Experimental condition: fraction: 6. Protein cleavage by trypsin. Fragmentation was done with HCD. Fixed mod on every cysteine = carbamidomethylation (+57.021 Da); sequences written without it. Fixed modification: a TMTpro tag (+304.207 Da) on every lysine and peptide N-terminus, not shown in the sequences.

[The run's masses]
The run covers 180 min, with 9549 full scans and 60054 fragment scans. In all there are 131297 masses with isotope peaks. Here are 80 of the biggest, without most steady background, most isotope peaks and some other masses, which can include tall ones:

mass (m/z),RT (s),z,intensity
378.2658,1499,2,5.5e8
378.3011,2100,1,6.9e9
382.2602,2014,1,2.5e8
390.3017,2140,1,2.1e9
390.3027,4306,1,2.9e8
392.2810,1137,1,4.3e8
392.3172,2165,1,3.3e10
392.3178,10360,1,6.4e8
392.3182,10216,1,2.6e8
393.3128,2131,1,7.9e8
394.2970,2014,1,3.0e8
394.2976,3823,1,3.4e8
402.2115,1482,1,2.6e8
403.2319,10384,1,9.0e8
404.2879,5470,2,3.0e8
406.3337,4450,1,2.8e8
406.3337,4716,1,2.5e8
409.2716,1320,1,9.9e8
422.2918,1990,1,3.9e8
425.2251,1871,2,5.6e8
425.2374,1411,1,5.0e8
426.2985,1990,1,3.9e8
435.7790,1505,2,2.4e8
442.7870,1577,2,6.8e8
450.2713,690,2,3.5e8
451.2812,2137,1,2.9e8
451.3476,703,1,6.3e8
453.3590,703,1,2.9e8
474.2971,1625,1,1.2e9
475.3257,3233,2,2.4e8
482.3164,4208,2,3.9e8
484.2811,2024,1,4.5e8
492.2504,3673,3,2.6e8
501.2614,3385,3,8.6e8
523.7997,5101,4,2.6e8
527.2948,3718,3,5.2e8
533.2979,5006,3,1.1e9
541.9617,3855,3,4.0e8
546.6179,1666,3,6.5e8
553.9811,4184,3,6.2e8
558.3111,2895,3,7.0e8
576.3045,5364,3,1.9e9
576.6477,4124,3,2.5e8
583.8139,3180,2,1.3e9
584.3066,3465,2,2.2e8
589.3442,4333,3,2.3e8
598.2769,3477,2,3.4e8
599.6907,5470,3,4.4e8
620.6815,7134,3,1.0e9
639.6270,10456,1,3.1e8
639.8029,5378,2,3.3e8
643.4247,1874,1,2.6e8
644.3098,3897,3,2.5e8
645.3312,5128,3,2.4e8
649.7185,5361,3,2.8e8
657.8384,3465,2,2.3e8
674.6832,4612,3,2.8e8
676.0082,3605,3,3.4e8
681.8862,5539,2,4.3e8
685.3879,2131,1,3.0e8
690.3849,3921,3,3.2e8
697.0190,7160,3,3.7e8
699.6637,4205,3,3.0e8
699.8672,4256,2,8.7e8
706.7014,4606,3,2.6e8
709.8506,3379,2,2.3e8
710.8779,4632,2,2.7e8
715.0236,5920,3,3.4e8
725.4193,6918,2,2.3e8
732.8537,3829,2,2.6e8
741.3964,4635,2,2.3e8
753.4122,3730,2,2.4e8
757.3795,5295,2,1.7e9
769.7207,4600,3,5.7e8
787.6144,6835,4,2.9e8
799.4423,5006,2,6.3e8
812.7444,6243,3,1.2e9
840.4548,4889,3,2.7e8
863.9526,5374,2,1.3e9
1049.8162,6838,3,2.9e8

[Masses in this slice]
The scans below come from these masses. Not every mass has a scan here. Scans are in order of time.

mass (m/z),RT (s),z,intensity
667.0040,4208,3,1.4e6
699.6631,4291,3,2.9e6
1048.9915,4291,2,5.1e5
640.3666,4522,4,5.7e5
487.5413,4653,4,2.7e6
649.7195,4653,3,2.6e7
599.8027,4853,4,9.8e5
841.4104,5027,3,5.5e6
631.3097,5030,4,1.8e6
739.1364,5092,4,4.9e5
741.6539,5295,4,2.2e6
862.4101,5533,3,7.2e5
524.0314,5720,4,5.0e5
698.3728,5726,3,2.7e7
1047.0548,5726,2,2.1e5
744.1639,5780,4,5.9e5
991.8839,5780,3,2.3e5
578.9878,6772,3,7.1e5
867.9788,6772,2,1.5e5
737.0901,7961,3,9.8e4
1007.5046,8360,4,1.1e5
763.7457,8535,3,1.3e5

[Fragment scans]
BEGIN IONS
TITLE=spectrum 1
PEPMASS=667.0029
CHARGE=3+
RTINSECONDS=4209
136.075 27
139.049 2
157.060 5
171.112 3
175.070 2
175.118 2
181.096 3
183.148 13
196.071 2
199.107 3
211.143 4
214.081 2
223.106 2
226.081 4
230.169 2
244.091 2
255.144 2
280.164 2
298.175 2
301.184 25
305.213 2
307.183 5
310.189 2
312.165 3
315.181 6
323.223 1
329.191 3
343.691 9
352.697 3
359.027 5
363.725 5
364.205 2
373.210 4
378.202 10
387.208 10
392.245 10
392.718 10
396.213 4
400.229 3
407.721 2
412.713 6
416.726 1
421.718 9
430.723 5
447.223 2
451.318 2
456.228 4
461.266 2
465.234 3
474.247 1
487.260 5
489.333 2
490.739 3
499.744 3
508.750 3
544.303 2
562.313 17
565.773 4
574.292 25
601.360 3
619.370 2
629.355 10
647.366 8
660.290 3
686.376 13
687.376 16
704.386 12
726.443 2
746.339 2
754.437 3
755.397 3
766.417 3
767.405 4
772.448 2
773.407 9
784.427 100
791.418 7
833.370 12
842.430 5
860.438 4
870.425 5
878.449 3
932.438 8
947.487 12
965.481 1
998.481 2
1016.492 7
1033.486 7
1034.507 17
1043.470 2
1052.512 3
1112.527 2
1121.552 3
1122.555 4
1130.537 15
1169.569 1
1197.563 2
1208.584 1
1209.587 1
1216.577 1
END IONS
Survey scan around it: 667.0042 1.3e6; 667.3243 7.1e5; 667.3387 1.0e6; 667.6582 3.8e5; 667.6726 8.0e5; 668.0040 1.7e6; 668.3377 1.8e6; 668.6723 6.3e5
Leading candidate: SS(-h2o)SVGSSSSYPISSAGPR
Confidence: 50%
Other contenders: SSS(-h2o)VGSSSSYPISSAGPR, 35%
The fragments leave the site open.
Assignments for the leading candidate: 136.08 -> immonium Y; 139.05 -> int. S(-h2o)S-H2O; 157.06 -> int. S(-h2o)S; 175.07 -> int. SS; 175.12 -> y_1; 183.15 -> int. PI-CO; 211.14 -> int. PI; 255.14 -> y_2-NH3; 280.16 -> int. PIS-H2O; 298.18 -> int. PIS; 305.21 -> cleaved tag; 312.17 -> y_3-NH3; 329.19 -> y_3; 392.25 -> b_1; 392.72 -> y_8++; 400.23 -> y_4; 461.27 -> b_2; 474.25 -> y_9++; 487.26 -> y_5; 574.29 -> y_6; 619.37 -> a_4; 629.36 -> b_4-H2O; 647.37 -> b_4; 686.38 -> b_5-H2O; 687.38 -> y_7; 704.39 -> b_5; 766.42 -> y_8-H2O; 767.41 -> y_8-NH3; 773.41 -> b_6-H2O; 784.43 -> y_8; 791.42 -> b_6; 860.44 -> b_7-H2O; 878.45 -> b_7; 947.49 -> y_9; 965.48 -> b_8; 1052.51 -> b_9; 1121.55 -> y_11; 1122.56 -> y_11 isotope; 1197.56 -> b_10-H2O; 1208.58 -> y_12; 1209.59 -> y_12 isotope

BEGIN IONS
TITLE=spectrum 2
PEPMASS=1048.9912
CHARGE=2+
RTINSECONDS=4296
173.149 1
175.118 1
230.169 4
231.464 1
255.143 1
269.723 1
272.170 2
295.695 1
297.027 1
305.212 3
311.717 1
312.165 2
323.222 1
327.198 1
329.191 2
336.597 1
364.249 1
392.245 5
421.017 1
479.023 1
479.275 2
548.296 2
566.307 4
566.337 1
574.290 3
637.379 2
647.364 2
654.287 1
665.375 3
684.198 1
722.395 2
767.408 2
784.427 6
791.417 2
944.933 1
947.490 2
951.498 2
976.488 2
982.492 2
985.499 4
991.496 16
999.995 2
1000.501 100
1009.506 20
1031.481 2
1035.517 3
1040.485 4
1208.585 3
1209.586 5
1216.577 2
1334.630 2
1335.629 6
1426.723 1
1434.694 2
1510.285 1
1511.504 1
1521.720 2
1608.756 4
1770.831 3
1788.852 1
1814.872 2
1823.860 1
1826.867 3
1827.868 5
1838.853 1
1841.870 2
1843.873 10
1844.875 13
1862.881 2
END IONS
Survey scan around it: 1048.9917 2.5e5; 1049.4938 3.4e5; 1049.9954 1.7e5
Leading candidate: SSSVGS(ph)SSSYPISSAGPR
Confidence: 95%
Assignments: 175.12 -> y_1; 255.14 -> y_2-NH3; 272.17 -> y_2; 305.21 -> cleaved tag; 312.17 -> y_3-NH3; 329.19 -> y_3; 364.25 -> a_1; 392.25 -> b_1; 479.28 -> b_2; 548.30 -> b_3-H2O; 566.31 -> b_3; 574.29 -> y_6; 637.38 -> a_4; 647.36 -> b_4-H2O; 665.38 -> b_4; 722.40 -> b_5; 767.41 -> y_8-NH3; 784.43 -> y_8; 791.42 -> b_6-H3PO4; 947.49 -> y_9; 1000.00 -> precursor-H3PO4++; 1040.49 -> precursor-NH3++; 1208.59 -> y_12; 1209.59 -> y_12 isotope; 1334.63 -> y_14-H3PO4

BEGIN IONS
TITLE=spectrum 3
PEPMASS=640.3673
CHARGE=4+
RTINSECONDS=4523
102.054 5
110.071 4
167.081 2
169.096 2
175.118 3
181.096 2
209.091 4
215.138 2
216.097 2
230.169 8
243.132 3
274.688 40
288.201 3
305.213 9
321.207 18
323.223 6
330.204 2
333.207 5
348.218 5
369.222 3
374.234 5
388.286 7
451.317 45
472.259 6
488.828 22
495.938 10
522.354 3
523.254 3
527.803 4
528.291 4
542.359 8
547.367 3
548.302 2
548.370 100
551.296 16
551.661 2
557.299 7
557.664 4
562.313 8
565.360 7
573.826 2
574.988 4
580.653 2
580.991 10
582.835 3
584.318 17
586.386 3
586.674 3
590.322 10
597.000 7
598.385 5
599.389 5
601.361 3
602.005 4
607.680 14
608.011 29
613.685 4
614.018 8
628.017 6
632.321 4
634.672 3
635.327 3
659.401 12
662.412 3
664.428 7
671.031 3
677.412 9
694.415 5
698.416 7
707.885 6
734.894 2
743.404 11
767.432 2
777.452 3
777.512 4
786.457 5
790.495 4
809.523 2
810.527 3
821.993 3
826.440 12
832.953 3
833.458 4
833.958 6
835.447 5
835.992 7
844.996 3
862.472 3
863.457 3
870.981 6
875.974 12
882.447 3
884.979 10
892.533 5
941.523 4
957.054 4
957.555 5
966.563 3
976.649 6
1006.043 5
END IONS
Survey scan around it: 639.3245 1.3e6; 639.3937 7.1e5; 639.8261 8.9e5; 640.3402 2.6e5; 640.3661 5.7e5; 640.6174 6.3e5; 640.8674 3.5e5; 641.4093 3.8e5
Leading candidate: KRT(ph)PNEAPSVLEPK
Confidence: 99%
Assignments: 102.05 -> immonium E; 169.10 -> int. AP; 215.14 -> int. LE-CO; 243.13 -> int. LE; 274.69 -> y_2++; 305.21 -> cleaved tag; 330.20 -> y_3-H2O++; 451.32 -> y_1; 472.26 -> b_6+++; 488.83 -> b_3-H3PO4++; 495.94 -> b_7+++; 528.29 -> b_8+++; 548.37 -> y_2; 557.30 -> b_9+++; 590.32 -> b_10+++; 628.02 -> b_11+++; 659.40 -> y_3-H2O; 671.03 -> b_12+++; 677.41 -> y_3; 694.42 -> b_7-H3PO4++; 707.89 -> b_6++; 734.89 -> b_7-NH3++; 743.40 -> b_7++; 786.46 -> b_9-H3PO4++; 790.50 -> y_4; 826.44 -> b_9-H2O++; 835.45 -> b_9++; 835.99 -> b_10-H3PO4++; 875.97 -> b_10-H2O++; 884.98 -> b_10++; 892.53 -> b_11-H3PO4++; 941.52 -> b_11++; 957.05 -> b_12-H3PO4++; 957.56 -> b_12-H3PO4++ isotope; 976.65 -> b_3-H3PO4; 1006.04 -> b_12++

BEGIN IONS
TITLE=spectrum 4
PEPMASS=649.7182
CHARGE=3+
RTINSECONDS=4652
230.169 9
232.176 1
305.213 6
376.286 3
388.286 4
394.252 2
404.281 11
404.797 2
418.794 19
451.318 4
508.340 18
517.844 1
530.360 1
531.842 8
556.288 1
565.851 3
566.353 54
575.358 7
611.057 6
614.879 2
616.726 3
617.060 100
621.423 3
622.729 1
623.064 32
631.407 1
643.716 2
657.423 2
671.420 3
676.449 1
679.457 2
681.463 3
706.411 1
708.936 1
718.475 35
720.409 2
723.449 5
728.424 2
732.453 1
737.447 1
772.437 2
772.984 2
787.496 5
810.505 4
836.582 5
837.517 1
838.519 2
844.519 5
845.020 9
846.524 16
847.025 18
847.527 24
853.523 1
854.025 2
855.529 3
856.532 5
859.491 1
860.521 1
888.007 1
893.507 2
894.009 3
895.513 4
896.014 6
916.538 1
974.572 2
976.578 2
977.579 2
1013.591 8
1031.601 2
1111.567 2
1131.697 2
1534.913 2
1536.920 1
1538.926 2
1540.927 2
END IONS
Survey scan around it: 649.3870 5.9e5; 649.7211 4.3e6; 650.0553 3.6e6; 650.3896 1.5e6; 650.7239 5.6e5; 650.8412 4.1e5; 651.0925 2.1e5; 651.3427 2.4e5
Leading candidate: VKPES(ph)PIGK
Confidence: 99%
Assignments: 305.21 -> cleaved tag; 376.29 -> a_1; 394.25 -> y_5-H3PO4++; 404.28 -> b_1; 418.79 -> b_2++; 451.32 -> y_1; 508.34 -> y_2; 530.36 -> int. KP; 531.84 -> b_4++; 556.29 -> y_7++; 566.35 -> b_5-H3PO4++; 614.88 -> b_6-H3PO4++; 617.06 -> precursor-H3PO4+++; 621.42 -> y_3; 643.72 -> precursor-H2O+++; 671.42 -> b_7-H3PO4++; 718.48 -> y_4; 720.41 -> b_7++; 723.45 -> y_8-H3PO4++; 772.44 -> y_8++; 787.50 -> y_5-H3PO4; 836.58 -> b_2; 916.54 -> y_6-H3PO4; 1013.59 -> y_7-H3PO4; 1111.57 -> y_7; 1131.70 -> b_5-H3PO4

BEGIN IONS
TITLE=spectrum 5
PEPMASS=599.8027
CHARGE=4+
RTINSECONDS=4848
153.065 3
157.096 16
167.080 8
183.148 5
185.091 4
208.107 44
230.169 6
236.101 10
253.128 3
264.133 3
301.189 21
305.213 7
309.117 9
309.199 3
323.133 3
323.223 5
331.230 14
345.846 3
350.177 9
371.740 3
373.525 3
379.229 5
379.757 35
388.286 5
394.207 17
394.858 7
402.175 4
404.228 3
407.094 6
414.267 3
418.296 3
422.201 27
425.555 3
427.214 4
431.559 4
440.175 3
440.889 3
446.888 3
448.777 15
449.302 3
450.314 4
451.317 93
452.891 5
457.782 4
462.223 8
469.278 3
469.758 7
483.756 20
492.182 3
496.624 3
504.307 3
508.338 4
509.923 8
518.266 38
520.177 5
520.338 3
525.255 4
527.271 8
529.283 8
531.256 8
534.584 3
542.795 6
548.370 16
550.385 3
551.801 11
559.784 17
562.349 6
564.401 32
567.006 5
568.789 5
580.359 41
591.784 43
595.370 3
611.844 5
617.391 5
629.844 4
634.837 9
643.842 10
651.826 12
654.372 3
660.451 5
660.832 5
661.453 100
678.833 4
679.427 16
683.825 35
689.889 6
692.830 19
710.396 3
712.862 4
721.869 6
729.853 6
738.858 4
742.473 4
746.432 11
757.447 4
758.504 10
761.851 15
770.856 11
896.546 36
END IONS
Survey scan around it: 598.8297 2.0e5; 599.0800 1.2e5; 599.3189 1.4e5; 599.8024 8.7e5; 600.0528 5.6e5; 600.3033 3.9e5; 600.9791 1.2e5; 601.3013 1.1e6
Leading candidate: RAS(ph)PGLSM(ox)PSSS(ph)PPIK
Confidence: 80%
Other contenders: RAS(ph)PGLS(ph)M(ox)PSSSPPIK, 15%
The fragments leave the site open.
Assignments for the leading candidate: 157.10 -> int. PS-CO; 167.08 -> int. PS-H2O; 185.09 -> int. PS; 301.19 -> b_3-H3PO4++; 305.21 -> cleaved tag; 331.23 -> y_3++; 350.18 -> b_3++; 379.76 -> y_4++; 414.27 -> y_5-H3PO4++; 427.21 -> b_5++; 451.32 -> y_1; 457.78 -> y_6-H3PO4++; 483.76 -> b_6++; 518.27 -> b_7-H2O++; 527.27 -> b_7++; 551.80 -> b_8-H3PO4++; 564.40 -> y_2; 591.78 -> b_8-H2O++; 643.84 -> b_10-H3PO4++; 661.45 -> y_3; 683.83 -> b_10-H2O++; 692.83 -> b_10++; 758.50 -> y_4; 770.86 -> b_12-H3PO4++

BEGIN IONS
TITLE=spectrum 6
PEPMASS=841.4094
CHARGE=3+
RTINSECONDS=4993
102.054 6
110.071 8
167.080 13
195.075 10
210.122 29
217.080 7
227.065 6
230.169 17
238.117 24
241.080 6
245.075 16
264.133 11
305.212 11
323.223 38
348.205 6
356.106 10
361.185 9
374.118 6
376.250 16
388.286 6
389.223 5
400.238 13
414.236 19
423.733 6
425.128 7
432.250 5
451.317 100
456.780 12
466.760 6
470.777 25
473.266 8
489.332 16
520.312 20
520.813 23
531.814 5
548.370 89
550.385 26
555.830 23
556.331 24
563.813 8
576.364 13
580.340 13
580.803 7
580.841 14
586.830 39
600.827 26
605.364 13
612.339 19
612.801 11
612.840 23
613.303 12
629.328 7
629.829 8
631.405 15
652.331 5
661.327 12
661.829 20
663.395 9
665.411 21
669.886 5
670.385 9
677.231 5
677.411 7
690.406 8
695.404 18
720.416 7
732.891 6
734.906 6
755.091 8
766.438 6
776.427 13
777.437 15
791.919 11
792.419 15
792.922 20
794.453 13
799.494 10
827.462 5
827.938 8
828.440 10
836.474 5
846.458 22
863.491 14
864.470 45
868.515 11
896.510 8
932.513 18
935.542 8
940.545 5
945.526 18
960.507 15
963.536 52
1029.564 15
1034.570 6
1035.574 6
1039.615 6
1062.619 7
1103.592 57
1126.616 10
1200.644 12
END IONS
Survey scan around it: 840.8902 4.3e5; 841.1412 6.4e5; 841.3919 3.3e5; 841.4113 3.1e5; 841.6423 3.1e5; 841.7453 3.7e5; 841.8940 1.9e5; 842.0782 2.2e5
Leading candidate: ALSSGGSVAS(ph)PPPS(ph)PAM(ox)PK
Confidence: 99%
Assignments: 305.21 -> cleaved tag; 348.21 -> y_3++; 376.25 -> b_1; 423.73 -> y_5-NH3++; 432.25 -> y_5++; 451.32 -> y_1; 466.76 -> y_6-H3PO4++; 489.33 -> b_2; 548.37 -> y_2; 563.81 -> y_8-H3PO4++; 576.36 -> b_3; 580.80 -> y_8-CH4SO++; 612.34 -> y_9-H3PO4++; 612.80 -> y_8++; 612.84 -> y_9-H3PO4++ isotope; 613.30 -> y_8++ isotope; 629.33 -> y_9-CH4SO++; 629.83 -> y_9-CH4SO++ isotope; 631.41 -> y_3-CH4SO; 661.33 -> y_9++; 663.40 -> b_4; 677.23 -> int. PPS(ph)PAM(ox); 695.40 -> y_3; 720.42 -> b_5; 766.44 -> y_4; 777.44 -> b_6; 799.49 -> y_5-CH4SO; 836.47 -> a_7; 846.46 -> b_7-H2O; 863.49 -> y_5; 864.47 -> b_7; 932.51 -> y_6-H3PO4; 935.54 -> a_8; 945.53 -> b_8-H2O; 963.54 -> b_8; 1029.56 -> y_7-H3PO4; 1034.57 -> b_9; 1035.57 -> b_9 isotope; 1103.59 -> b_10-H3PO4; 1126.62 -> y_8-H3PO4; 1200.64 -> b_11-H3PO4

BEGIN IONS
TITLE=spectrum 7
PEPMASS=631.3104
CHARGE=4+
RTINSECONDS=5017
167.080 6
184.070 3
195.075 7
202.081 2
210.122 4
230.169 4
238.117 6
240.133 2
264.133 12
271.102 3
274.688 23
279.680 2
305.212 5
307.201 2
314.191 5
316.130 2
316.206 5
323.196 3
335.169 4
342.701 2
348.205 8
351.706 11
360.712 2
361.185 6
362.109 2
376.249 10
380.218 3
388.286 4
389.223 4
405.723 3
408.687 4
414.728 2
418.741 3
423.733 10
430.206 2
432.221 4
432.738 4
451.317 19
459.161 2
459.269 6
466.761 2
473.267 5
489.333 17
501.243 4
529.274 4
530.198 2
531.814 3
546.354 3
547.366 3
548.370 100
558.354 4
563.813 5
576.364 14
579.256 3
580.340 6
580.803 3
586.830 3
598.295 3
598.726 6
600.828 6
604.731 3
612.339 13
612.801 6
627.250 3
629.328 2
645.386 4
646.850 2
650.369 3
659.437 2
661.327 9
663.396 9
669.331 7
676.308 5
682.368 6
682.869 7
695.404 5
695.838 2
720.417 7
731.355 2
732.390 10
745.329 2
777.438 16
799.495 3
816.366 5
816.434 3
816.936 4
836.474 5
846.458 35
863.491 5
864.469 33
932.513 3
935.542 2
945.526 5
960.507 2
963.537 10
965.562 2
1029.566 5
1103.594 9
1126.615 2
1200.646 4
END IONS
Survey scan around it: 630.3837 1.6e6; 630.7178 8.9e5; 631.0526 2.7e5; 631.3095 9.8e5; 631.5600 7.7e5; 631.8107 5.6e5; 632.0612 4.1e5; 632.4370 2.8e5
Same neutral mass as scan 6, at another charge and at about the same time. Recurring here: that scan's b_8, y_1, y_2, y_3, y_3++, y_5, y_8++ and y_9++.
Leading candidate: ALSSGGSVAS(ph)PPPS(ph)PAM(ox)PK
Confidence: 99%
Assignments: 184.07 -> int. SGG-H2O; 202.08 -> int. SGG; 274.69 -> y_2++; 305.21 -> cleaved tag; 316.13 -> int. PAM(ox); 316.21 -> y_3-CH4SO++; 348.21 -> y_3++; 362.11 -> int. S(ph)PP; 376.25 -> b_1; 423.73 -> y_5-NH3++; 451.32 -> y_1; 459.16 -> int. S(ph)PPP; 466.76 -> y_6-H3PO4++; 489.33 -> b_2; 530.20 -> int. PPS(ph)PA; 548.37 -> y_2; 558.35 -> b_3-H2O; 563.81 -> y_8-H3PO4++; 576.36 -> b_3; 580.80 -> y_8-CH4SO++; 612.34 -> y_9-H3PO4++; 612.80 -> y_8++; 627.25 -> int. PPPS(ph)PA; 629.33 -> y_9-CH4SO++; 645.39 -> b_4-H2O; 661.33 -> y_9++; 663.40 -> b_4; 695.40 -> y_3; 695.84 -> y_10-H3PO4++; 720.42 -> b_5; 731.36 -> y_11-H3PO4++; 777.44 -> b_6; 799.50 -> y_5-CH4SO; 836.47 -> a_7; 846.46 -> b_7-H2O; 863.49 -> y_5; 864.47 -> b_7; 932.51 -> y_6-H3PO4; 935.54 -> a_8; 945.53 -> b_8-H2O; 963.54 -> b_8; 1029.57 -> y_7-H3PO4; 1103.59 -> b_10-H3PO4; 1126.62 -> y_8-H3PO4; 1200.65 -> b_11-H3PO4

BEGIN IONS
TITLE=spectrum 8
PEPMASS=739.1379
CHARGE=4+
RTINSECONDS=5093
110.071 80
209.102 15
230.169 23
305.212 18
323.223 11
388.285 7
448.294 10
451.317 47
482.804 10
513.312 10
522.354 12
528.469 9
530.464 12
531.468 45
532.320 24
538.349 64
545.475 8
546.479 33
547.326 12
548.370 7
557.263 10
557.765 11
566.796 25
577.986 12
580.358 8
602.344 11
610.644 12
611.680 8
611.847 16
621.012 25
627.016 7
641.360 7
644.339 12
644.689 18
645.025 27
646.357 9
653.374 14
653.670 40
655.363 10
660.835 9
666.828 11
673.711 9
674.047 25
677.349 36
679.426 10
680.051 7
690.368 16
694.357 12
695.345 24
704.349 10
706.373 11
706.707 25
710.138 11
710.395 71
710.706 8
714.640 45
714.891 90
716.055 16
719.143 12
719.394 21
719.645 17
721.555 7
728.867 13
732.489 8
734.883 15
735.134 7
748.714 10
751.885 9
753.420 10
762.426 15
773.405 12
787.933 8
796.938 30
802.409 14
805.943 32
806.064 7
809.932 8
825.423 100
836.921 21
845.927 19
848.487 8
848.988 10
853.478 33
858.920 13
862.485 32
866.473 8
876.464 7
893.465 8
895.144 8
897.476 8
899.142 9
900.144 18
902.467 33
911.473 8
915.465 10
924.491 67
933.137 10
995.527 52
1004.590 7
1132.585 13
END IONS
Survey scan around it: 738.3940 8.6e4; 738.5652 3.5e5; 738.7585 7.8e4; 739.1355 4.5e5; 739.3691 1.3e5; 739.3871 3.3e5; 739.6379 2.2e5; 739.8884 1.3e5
Leading candidate: SAKS(ph)EESLTSLHAVDGDSK
Confidence: 65%
Other contenders: S(ph)AKSEESLTSLHAVDGDSK, 35%
The fragments leave the site open.
Assignments for the leading candidate: 110.07 -> immonium H; 209.10 -> int. HA; 305.21 -> cleaved tag; 448.29 -> b_3++; 451.32 -> y_1; 482.80 -> b_4-H3PO4++; 538.35 -> y_2; 547.33 -> b_5-H3PO4++; 566.80 -> y_8++; 611.85 -> b_6-H3PO4++; 653.37 -> y_3; 653.67 -> b_12+++; 655.36 -> b_7-H3PO4++; 660.84 -> b_6++; 677.35 -> b_13+++; 695.35 -> b_7-H2O++; 704.35 -> b_7++; 710.40 -> y_4; 714.64 -> precursor-H3PO4++++; 714.89 -> precursor-H3PO4++++ isotope; 734.88 -> precursor-NH3++++; 735.13 -> precursor-NH3++++ isotope; 748.71 -> b_15+++; 751.89 -> b_8-H2O++; 762.43 -> b_9-H3PO4++; 802.41 -> b_9-H2O++; 805.94 -> b_10-H3PO4++; 806.06 -> b_17+++; 825.42 -> y_5; 845.93 -> b_10-H2O++; 862.49 -> b_11-H3PO4++; 902.47 -> b_11-H2O++; 911.47 -> b_11++; 924.49 -> y_6; 995.53 -> y_7; 1132.59 -> y_8

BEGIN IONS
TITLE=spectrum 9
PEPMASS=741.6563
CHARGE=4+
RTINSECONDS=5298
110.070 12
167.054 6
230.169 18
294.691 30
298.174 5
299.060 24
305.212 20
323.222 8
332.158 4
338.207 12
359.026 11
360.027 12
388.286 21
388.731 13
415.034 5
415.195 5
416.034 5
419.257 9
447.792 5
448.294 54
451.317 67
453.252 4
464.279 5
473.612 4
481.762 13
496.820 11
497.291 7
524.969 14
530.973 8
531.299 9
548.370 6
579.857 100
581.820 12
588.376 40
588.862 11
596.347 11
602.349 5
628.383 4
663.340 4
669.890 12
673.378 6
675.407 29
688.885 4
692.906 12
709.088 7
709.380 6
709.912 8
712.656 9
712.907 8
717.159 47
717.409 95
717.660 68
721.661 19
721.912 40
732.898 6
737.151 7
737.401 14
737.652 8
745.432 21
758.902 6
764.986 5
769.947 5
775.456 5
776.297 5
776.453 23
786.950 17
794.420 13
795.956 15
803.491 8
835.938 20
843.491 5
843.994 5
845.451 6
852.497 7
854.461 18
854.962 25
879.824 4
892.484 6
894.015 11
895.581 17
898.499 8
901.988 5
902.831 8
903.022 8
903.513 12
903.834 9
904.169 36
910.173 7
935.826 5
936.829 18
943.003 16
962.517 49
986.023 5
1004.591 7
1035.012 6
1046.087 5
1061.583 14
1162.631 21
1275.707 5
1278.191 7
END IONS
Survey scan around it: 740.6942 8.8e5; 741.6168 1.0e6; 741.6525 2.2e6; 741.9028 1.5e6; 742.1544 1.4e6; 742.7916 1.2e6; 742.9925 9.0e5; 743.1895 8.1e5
Leading candidate: GTKPPS(ph)PYATITVGETSHK
Confidence: 98%
Assignments: 110.07 -> immonium H; 294.69 -> y_2++; 305.21 -> cleaved tag; 332.16 -> int. PYA; 338.21 -> y_3++; 388.73 -> y_4++; 448.29 -> b_3++; 451.32 -> y_1; 453.25 -> y_5++; 481.76 -> y_6++; 496.82 -> b_4++; 531.30 -> y_7++; 579.86 -> b_6-H3PO4++; 581.82 -> y_8++; 588.38 -> y_2; 628.38 -> b_7-H3PO4++; 675.41 -> y_3; 688.89 -> y_10++; 709.91 -> b_8-H3PO4++; 717.16 -> precursor-H3PO4++++; 717.41 -> precursor-H3PO4++++ isotope; 717.66 -> precursor-H3PO4++++ 2nd isotope; 737.15 -> precursor-H2O++++; 737.40 -> precursor-NH3++++; 737.65 -> precursor-NH3++++ isotope; 745.43 -> b_9-H3PO4++; 758.90 -> b_8++; 776.45 -> y_4; 794.42 -> b_9++; 795.96 -> b_10-H3PO4++; 835.94 -> b_10-H2O++; 845.45 -> y_13-H2O++; 852.50 -> b_11-H3PO4++; 854.46 -> y_13++; 854.96 -> y_13++ isotope; 892.48 -> b_11-H2O++; 895.58 -> b_3; 903.02 -> b_12-H3PO4++; 943.00 -> b_12-H2O++; 962.52 -> y_6; 986.02 -> y_16-H3PO4++; 1035.01 -> y_16++; 1061.58 -> y_7; 1162.63 -> y_8; 1275.71 -> y_9

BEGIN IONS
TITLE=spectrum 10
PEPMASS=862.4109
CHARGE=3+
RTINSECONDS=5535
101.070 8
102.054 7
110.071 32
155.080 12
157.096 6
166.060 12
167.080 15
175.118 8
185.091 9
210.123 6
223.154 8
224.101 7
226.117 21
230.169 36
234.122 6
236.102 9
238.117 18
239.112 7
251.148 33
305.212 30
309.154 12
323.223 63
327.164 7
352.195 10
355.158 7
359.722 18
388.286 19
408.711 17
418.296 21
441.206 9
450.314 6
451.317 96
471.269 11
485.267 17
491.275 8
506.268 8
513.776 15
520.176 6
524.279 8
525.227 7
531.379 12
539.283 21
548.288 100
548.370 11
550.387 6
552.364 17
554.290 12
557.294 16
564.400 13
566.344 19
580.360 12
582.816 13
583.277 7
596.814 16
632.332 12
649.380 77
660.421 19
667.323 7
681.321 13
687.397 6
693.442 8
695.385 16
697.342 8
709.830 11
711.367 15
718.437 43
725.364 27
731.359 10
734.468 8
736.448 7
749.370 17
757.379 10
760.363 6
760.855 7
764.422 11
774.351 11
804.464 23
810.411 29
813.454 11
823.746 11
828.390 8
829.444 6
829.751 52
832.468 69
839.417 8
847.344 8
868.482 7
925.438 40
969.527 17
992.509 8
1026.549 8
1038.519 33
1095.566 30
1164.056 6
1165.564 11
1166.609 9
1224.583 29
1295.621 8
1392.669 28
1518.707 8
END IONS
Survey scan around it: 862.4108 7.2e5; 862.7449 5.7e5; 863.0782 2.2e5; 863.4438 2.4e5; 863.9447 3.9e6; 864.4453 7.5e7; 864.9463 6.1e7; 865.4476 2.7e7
Leading candidate: ILEGDHGS(ph)PAGEIDDEDK
Confidence: 99%
Assignments: 102.05 -> immonium E; 110.07 -> immonium H; 226.12 -> int. PAG; 305.21 -> cleaved tag; 355.16 -> int. PAGE; 418.30 -> b_1; 451.32 -> y_1; 485.27 -> b_6++; 513.78 -> b_7++; 531.38 -> b_2; 548.29 -> b_8-H3PO4++; 566.34 -> y_2; 596.81 -> b_9-H3PO4++; 632.33 -> b_10-H3PO4++; 660.42 -> b_3; 681.32 -> b_10++; 695.39 -> y_3; 709.83 -> b_11++; 725.36 -> b_12-H3PO4++; 774.35 -> b_12++; 810.41 -> y_4; 828.39 -> y_13-H3PO4++; 829.75 -> precursor-H3PO4+++; 832.47 -> b_5; 839.42 -> b_14-H3PO4++; 925.44 -> y_5; 969.53 -> b_6; 1026.55 -> b_7; 1038.52 -> y_6; 1095.57 -> b_8-H3PO4; 1224.58 -> y_8; 1295.62 -> y_9; 1392.67 -> y_10; 1518.71 -> y_12-H3PO4

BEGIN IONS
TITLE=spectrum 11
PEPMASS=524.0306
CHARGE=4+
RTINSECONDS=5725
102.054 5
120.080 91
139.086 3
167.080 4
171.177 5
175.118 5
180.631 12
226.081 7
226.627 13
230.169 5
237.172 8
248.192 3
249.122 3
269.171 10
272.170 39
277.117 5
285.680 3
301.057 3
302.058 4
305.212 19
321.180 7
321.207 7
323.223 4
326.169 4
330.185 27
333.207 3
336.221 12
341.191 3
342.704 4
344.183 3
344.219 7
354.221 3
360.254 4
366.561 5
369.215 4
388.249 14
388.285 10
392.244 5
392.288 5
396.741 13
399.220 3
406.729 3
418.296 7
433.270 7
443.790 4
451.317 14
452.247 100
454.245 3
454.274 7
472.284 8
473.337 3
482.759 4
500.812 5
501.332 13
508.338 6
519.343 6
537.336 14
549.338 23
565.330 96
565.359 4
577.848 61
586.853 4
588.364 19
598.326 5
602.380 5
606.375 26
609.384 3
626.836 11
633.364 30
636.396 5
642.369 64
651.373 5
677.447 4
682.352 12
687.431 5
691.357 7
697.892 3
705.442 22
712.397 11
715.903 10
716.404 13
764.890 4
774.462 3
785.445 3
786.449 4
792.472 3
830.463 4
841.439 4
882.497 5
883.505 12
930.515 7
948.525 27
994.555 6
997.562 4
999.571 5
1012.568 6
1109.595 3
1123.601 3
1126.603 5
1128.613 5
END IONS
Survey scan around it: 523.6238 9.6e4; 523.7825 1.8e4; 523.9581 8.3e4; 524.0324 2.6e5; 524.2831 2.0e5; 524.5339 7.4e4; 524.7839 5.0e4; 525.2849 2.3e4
Leading candidate: M(ox)IFEGPNKLS(ph)PR
Confidence: 98%
Assignments: 102.05 -> immonium E; 120.08 -> immonium F; 175.12 -> y_1; 249.12 -> int. FE-CO; 272.17 -> y_2; 277.12 -> int. FE; 305.21 -> cleaved tag; 341.19 -> y_3-H3PO4; 399.22 -> y_7+++; 443.79 -> y_5-H3PO4++; 452.25 -> b_1; 454.27 -> y_4-H3PO4; 500.81 -> y_6-H3PO4++; 501.33 -> b_2-CH4SO; 537.34 -> a_2; 549.34 -> y_7-H3PO4++; 565.33 -> b_2; 577.85 -> y_8-H3PO4++; 598.33 -> y_7++; 626.84 -> y_8++; 642.37 -> y_9-H3PO4++; 682.35 -> y_9-H2O++; 691.36 -> y_9++; 712.40 -> b_3; 715.90 -> y_10-H3PO4++; 716.40 -> y_10-H3PO4++ isotope; 764.89 -> y_10++; 841.44 -> b_4

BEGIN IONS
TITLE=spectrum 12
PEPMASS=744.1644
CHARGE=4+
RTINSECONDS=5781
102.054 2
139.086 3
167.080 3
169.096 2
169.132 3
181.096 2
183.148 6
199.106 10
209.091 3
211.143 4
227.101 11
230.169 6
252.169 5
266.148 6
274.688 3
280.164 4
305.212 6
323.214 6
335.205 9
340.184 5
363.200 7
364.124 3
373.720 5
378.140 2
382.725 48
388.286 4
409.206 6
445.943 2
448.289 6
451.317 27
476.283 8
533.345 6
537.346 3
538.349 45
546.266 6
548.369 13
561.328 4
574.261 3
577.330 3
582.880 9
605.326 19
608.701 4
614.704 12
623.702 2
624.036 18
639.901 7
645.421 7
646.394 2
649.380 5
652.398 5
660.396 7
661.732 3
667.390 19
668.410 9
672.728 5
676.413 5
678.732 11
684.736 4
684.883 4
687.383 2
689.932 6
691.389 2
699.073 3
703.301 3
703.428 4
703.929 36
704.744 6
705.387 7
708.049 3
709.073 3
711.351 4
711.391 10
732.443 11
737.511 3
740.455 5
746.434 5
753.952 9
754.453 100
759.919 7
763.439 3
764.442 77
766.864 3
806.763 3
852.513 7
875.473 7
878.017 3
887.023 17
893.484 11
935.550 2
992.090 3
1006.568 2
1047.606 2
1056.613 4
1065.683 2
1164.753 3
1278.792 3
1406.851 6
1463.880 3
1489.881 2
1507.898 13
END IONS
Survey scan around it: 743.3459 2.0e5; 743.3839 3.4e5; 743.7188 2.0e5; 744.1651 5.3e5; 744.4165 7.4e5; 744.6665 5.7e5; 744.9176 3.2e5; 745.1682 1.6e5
Leading candidate: KLSQVNGATPVS(ph)PIEPESK
Confidence: 99%
Assignments: 102.05 -> immonium E; 181.10 -> int. TP-H2O; 183.15 -> int. PI-CO; 199.11 -> int. TP; 209.09 -> int. EP-H2O; 211.14 -> int. PI; 227.10 -> int. EP; 305.21 -> cleaved tag; 340.18 -> int. PIE; 364.12 -> int. PVS(ph); 373.72 -> y_4-H2O++; 378.14 -> int. S(ph)PI; 382.73 -> y_4++; 451.32 -> y_1; 533.35 -> b_4++; 538.35 -> y_2; 574.26 -> int. PVS(ph)PI; 582.88 -> b_5++; 639.90 -> b_6++; 649.38 -> y_3-H2O; 667.39 -> y_3; 668.41 -> b_7++; 684.88 -> y_10-H3PO4++; 703.30 -> int. PVS(ph)PIE; 703.93 -> b_8++; 737.51 -> b_1; 746.43 -> y_4-H2O; 754.45 -> b_9++; 764.44 -> y_4; 852.51 -> b_11++; 875.47 -> y_5-H2O; 887.02 -> b_12-H3PO4++; 893.48 -> y_5; 935.55 -> b_13-H3PO4++; 992.09 -> b_14-H3PO4++; 1006.57 -> y_6; 1056.61 -> b_15-H3PO4++; 1065.68 -> b_4; 1164.75 -> b_5; 1278.79 -> b_6; 1406.85 -> b_8; 1489.88 -> b_9-H2O; 1507.90 -> b_9

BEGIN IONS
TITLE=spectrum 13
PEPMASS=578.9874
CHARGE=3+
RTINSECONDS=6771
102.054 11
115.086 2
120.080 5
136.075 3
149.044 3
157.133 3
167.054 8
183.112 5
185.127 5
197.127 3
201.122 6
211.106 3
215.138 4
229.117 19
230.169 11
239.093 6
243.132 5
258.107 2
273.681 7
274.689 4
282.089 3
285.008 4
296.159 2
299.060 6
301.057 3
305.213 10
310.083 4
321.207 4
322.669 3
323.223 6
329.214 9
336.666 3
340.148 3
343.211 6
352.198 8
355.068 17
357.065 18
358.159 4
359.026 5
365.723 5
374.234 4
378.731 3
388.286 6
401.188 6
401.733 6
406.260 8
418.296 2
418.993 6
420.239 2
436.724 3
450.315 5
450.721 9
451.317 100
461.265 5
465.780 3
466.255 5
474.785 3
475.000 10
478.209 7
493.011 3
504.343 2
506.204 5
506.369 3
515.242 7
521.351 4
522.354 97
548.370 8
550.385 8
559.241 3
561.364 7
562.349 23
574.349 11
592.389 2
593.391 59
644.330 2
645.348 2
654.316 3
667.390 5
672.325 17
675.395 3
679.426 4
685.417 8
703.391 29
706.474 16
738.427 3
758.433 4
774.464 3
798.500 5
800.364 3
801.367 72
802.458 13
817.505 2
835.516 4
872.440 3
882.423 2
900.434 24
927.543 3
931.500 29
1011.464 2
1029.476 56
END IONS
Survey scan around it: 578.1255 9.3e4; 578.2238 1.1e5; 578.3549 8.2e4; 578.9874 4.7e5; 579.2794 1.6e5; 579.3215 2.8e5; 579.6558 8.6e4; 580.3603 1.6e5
Leading candidate: S(ph)SLEVELAAK
Confidence: 85%
Other contenders: SS(ph)LEVELAAK, 10%
The fragments leave the site open.
Assignments for the leading candidate: 102.05 -> immonium E; 157.13 -> int. LA-CO; 183.11 -> int. SL-H2O; 185.13 -> int. LA; 201.12 -> int. SL; 211.11 -> int. EV-H2O; 215.14 -> int. LE-CO; 229.12 -> int. EV; 243.13 -> int. LE; 305.21 -> cleaved tag; 340.15 -> int. EVE-H2O; 358.16 -> int. EVE; 451.32 -> y_1; 461.27 -> b_2-H3PO4; 504.34 -> y_2-H2O; 522.35 -> y_2; 559.24 -> b_2; 574.35 -> b_3-H3PO4; 593.39 -> y_3; 644.33 -> a_3; 654.32 -> b_3-H2O; 672.33 -> b_3; 703.39 -> b_4-H3PO4; 706.47 -> y_4; 801.37 -> b_4; 802.46 -> b_5-H3PO4; 817.51 -> y_5-H2O; 835.52 -> y_5; 872.44 -> a_5; 882.42 -> b_5-H2O; 900.43 -> b_5; 931.50 -> b_6-H3PO4; 1011.46 -> b_6-H2O; 1029.48 -> b_6

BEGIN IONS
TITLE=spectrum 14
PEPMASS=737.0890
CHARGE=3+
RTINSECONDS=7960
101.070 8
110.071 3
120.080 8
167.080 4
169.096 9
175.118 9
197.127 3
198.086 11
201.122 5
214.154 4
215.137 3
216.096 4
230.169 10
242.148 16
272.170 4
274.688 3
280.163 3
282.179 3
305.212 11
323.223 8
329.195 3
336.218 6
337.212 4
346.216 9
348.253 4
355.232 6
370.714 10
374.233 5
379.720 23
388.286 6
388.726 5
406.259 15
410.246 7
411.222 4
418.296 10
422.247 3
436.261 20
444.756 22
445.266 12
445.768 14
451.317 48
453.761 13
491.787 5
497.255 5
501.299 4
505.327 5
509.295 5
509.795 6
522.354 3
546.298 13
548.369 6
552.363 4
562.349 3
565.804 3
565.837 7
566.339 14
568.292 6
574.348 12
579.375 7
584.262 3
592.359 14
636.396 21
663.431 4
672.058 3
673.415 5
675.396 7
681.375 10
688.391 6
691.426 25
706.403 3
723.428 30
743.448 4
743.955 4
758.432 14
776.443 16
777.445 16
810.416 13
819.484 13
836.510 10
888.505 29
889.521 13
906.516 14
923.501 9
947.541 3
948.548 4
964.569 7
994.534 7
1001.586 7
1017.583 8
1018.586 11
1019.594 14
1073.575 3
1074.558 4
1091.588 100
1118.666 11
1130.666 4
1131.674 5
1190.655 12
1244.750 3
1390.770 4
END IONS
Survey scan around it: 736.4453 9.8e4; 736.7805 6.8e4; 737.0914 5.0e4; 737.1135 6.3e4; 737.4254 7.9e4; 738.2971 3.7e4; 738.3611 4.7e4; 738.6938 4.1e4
Leading candidate: ISSVQSIVPALEIANAHR
Confidence: 99%
Assignments: 101.07 -> immonium Q; 110.07 -> immonium H; 175.12 -> y_1; 282.18 -> int. PAL; 305.21 -> cleaved tag; 411.22 -> int. PALE; 418.30 -> b_1; 497.26 -> y_4; 505.33 -> b_2; 546.30 -> y_10++; 568.29 -> y_5; 574.35 -> b_3-H2O; 592.36 -> b_3; 663.43 -> a_4; 673.42 -> b_4-H2O; 681.38 -> y_6; 691.43 -> b_4; 810.42 -> y_7; 819.48 -> b_5; 888.51 -> b_6-H2O; 906.52 -> b_6; 923.50 -> y_8; 994.53 -> y_9; 1001.59 -> b_7-H2O; 1019.59 -> b_7; 1073.58 -> y_10-H2O; 1074.56 -> y_10-NH3; 1091.59 -> y_10; 1118.67 -> b_8; 1190.66 -> y_11; 1390.77 -> y_13

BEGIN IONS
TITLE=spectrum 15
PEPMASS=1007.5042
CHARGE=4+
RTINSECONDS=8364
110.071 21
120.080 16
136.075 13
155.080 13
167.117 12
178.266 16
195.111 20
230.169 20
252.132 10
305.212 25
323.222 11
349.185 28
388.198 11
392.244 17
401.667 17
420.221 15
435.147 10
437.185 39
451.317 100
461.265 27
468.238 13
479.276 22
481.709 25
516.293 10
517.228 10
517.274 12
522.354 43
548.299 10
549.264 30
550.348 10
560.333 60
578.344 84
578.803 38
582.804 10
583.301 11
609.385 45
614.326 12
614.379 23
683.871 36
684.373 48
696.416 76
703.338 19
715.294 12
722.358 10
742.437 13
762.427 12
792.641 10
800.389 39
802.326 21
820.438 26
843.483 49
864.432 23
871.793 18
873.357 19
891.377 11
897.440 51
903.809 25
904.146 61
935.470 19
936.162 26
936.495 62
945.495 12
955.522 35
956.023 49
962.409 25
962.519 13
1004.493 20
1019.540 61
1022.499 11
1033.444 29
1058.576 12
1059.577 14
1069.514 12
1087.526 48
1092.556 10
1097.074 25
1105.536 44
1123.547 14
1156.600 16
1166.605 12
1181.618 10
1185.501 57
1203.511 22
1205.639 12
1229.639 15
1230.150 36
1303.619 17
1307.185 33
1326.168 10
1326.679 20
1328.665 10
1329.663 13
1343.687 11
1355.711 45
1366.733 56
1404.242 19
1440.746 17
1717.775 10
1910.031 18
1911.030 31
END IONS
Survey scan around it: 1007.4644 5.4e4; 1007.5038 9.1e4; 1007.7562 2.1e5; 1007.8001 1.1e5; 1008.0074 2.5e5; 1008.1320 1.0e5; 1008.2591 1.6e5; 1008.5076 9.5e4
Leading candidate: SSS(ph)SSAAASTPPPGPPAPADPLGYLPLHGGYQYK
Confidence: 65%
Other contenders: SSSS(ph)SAAASTPPPGPPAPADPLGYLPLHGGYQYK, 20%; SS(ph)SSSAAASTPPPGPPAPADPLGYLPLHGGYQYK, 10%
The fragments leave the site open.
Assignments for the leading candidate: 110.07 -> immonium H; 136.08 -> immonium Y; 252.13 -> int. PPG; 305.21 -> cleaved tag; 349.19 -> int. PPPG; 392.24 -> b_1; 420.22 -> int. PGPPA; 451.32 -> y_1; 461.27 -> b_2-H2O; 479.28 -> b_2; 517.27 -> int. PPGPPA; 548.30 -> y_11+++; 549.26 -> int. PPAPAD; 578.80 -> y_7++; 614.38 -> y_2; 683.87 -> y_9++; 684.37 -> y_9++ isotope; 715.29 -> b_4-H2O; 722.36 -> b_5-H3PO4; 742.44 -> y_3; 802.33 -> b_5-H2O; 864.43 -> b_7-H3PO4; 873.36 -> b_6-H2O; 891.38 -> b_6; 903.81 -> y_23+++; 904.15 -> y_23+++ isotope; 935.47 -> b_8-H3PO4; 936.16 -> y_24+++; 936.50 -> y_24+++ isotope; 945.50 -> y_5-NH3; 955.52 -> y_14++; 956.02 -> y_14++ isotope; 962.41 -> b_7; 962.52 -> y_5; 1019.54 -> y_6; 1022.50 -> b_9-H3PO4; 1033.44 -> b_8; 1097.07 -> y_17++; 1123.55 -> b_10-H3PO4; 1156.60 -> y_7; 1203.51 -> b_10-H2O; 1229.64 -> y_20++; 1230.15 -> y_20++ isotope; 1366.73 -> y_9; 1910.03 -> y_14; 1911.03 -> y_14 isotope

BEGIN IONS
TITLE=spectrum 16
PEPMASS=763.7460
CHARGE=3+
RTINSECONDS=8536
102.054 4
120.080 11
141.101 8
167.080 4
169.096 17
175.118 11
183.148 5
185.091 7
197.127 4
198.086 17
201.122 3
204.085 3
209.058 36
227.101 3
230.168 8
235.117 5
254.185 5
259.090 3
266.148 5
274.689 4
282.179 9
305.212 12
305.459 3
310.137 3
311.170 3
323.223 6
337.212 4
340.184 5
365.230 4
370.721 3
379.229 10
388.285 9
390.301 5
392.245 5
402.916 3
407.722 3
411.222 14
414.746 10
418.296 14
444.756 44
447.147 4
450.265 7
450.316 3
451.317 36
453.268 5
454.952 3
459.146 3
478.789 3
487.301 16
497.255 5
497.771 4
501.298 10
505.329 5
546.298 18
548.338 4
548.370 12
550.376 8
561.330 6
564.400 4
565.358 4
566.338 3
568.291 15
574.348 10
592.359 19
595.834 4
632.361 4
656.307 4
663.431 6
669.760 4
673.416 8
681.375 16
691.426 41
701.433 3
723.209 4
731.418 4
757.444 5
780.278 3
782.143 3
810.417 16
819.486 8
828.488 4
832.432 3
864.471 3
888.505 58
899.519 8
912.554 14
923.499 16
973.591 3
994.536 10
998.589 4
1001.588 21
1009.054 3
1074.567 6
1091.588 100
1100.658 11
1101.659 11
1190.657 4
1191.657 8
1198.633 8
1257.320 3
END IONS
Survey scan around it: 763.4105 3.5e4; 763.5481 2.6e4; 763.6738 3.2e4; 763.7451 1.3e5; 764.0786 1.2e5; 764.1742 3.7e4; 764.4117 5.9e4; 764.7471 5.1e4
Relative to scan 14, this peptide measures about 79.97 Da heavier. The peaks in common include that scan's y_5, y_6, y_7, y_8, y_9, y_10, y_10++ and y_11. Shifted by that mass: that scan's b_8 to 1198.63.
Leading candidate: ISSVQS(ph)IVPALEIANAHR
Confidence: 99%
Assignments: 102.05 -> immonium E; 141.10 -> int. PA-CO; 169.10 -> int. PA; 175.12 -> y_1; 197.13 -> int. VP; 282.18 -> int. PAL; 305.21 -> cleaved tag; 390.30 -> a_1; 411.22 -> int. PALE; 418.30 -> b_1; 497.26 -> y_4; 497.77 -> y_9++; 505.33 -> b_2; 546.30 -> y_10++; 568.29 -> y_5; 574.35 -> b_3-H2O; 592.36 -> b_3; 595.83 -> y_11++; 663.43 -> a_4; 673.42 -> b_4-H2O; 681.38 -> y_6; 691.43 -> b_4; 810.42 -> y_7; 819.49 -> b_5; 888.51 -> b_6-H3PO4; 923.50 -> y_8; 994.54 -> y_9; 1001.59 -> b_7-H3PO4; 1074.57 -> y_10-NH3; 1091.59 -> y_10; 1100.66 -> b_8-H3PO4; 1101.66 -> b_8-H3PO4 isotope; 1190.66 -> y_11; 1198.63 -> b_8

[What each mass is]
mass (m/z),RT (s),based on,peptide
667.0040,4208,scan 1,SS(-h2o)SVGSSSSYPISSAGPR (site uncertain)
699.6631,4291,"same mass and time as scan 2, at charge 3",SSSVGS(ph)SSSYPISSAGPR
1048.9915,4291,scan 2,SSSVGS(ph)SSSYPISSAGPR
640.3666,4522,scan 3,KRT(ph)PNEAPSVLEPK
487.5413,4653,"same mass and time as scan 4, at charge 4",VKPES(ph)PIGK
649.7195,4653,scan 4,VKPES(ph)PIGK
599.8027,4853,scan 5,RAS(ph)PGLSM(ox)PSSS(ph)PPIK (site uncertain)
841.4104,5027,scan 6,ALSSGGSVAS(ph)PPPS(ph)PAM(ox)PK
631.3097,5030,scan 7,ALSSGGSVAS(ph)PPPS(ph)PAM(ox)PK
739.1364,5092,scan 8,SAKS(ph)EESLTSLHAVDGDSK (site uncertain)
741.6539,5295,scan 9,GTKPPS(ph)PYATITVGETSHK
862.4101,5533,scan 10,ILEGDHGS(ph)PAGEIDDEDK
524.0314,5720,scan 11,M(ox)IFEGPNKLS(ph)PR
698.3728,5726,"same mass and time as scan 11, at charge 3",M(ox)IFEGPNKLS(ph)PR
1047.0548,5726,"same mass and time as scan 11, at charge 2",M(ox)IFEGPNKLS(ph)PR
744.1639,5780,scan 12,KLSQVNGATPVS(ph)PIEPESK
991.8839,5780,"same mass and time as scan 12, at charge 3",KLSQVNGATPVS(ph)PIEPESK
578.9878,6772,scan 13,S(ph)SLEVELAAK (site uncertain)
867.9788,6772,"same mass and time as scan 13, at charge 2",S(ph)SLEVELAAK (site uncertain)
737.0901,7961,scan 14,ISSVQSIVPALEIANAHR
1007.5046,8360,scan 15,SSS(ph)SSAAASTPPPGPPAPADPLGYLPLHGGYQYK (site uncertain)
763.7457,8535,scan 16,ISSVQS(ph)IVPALEIANAHR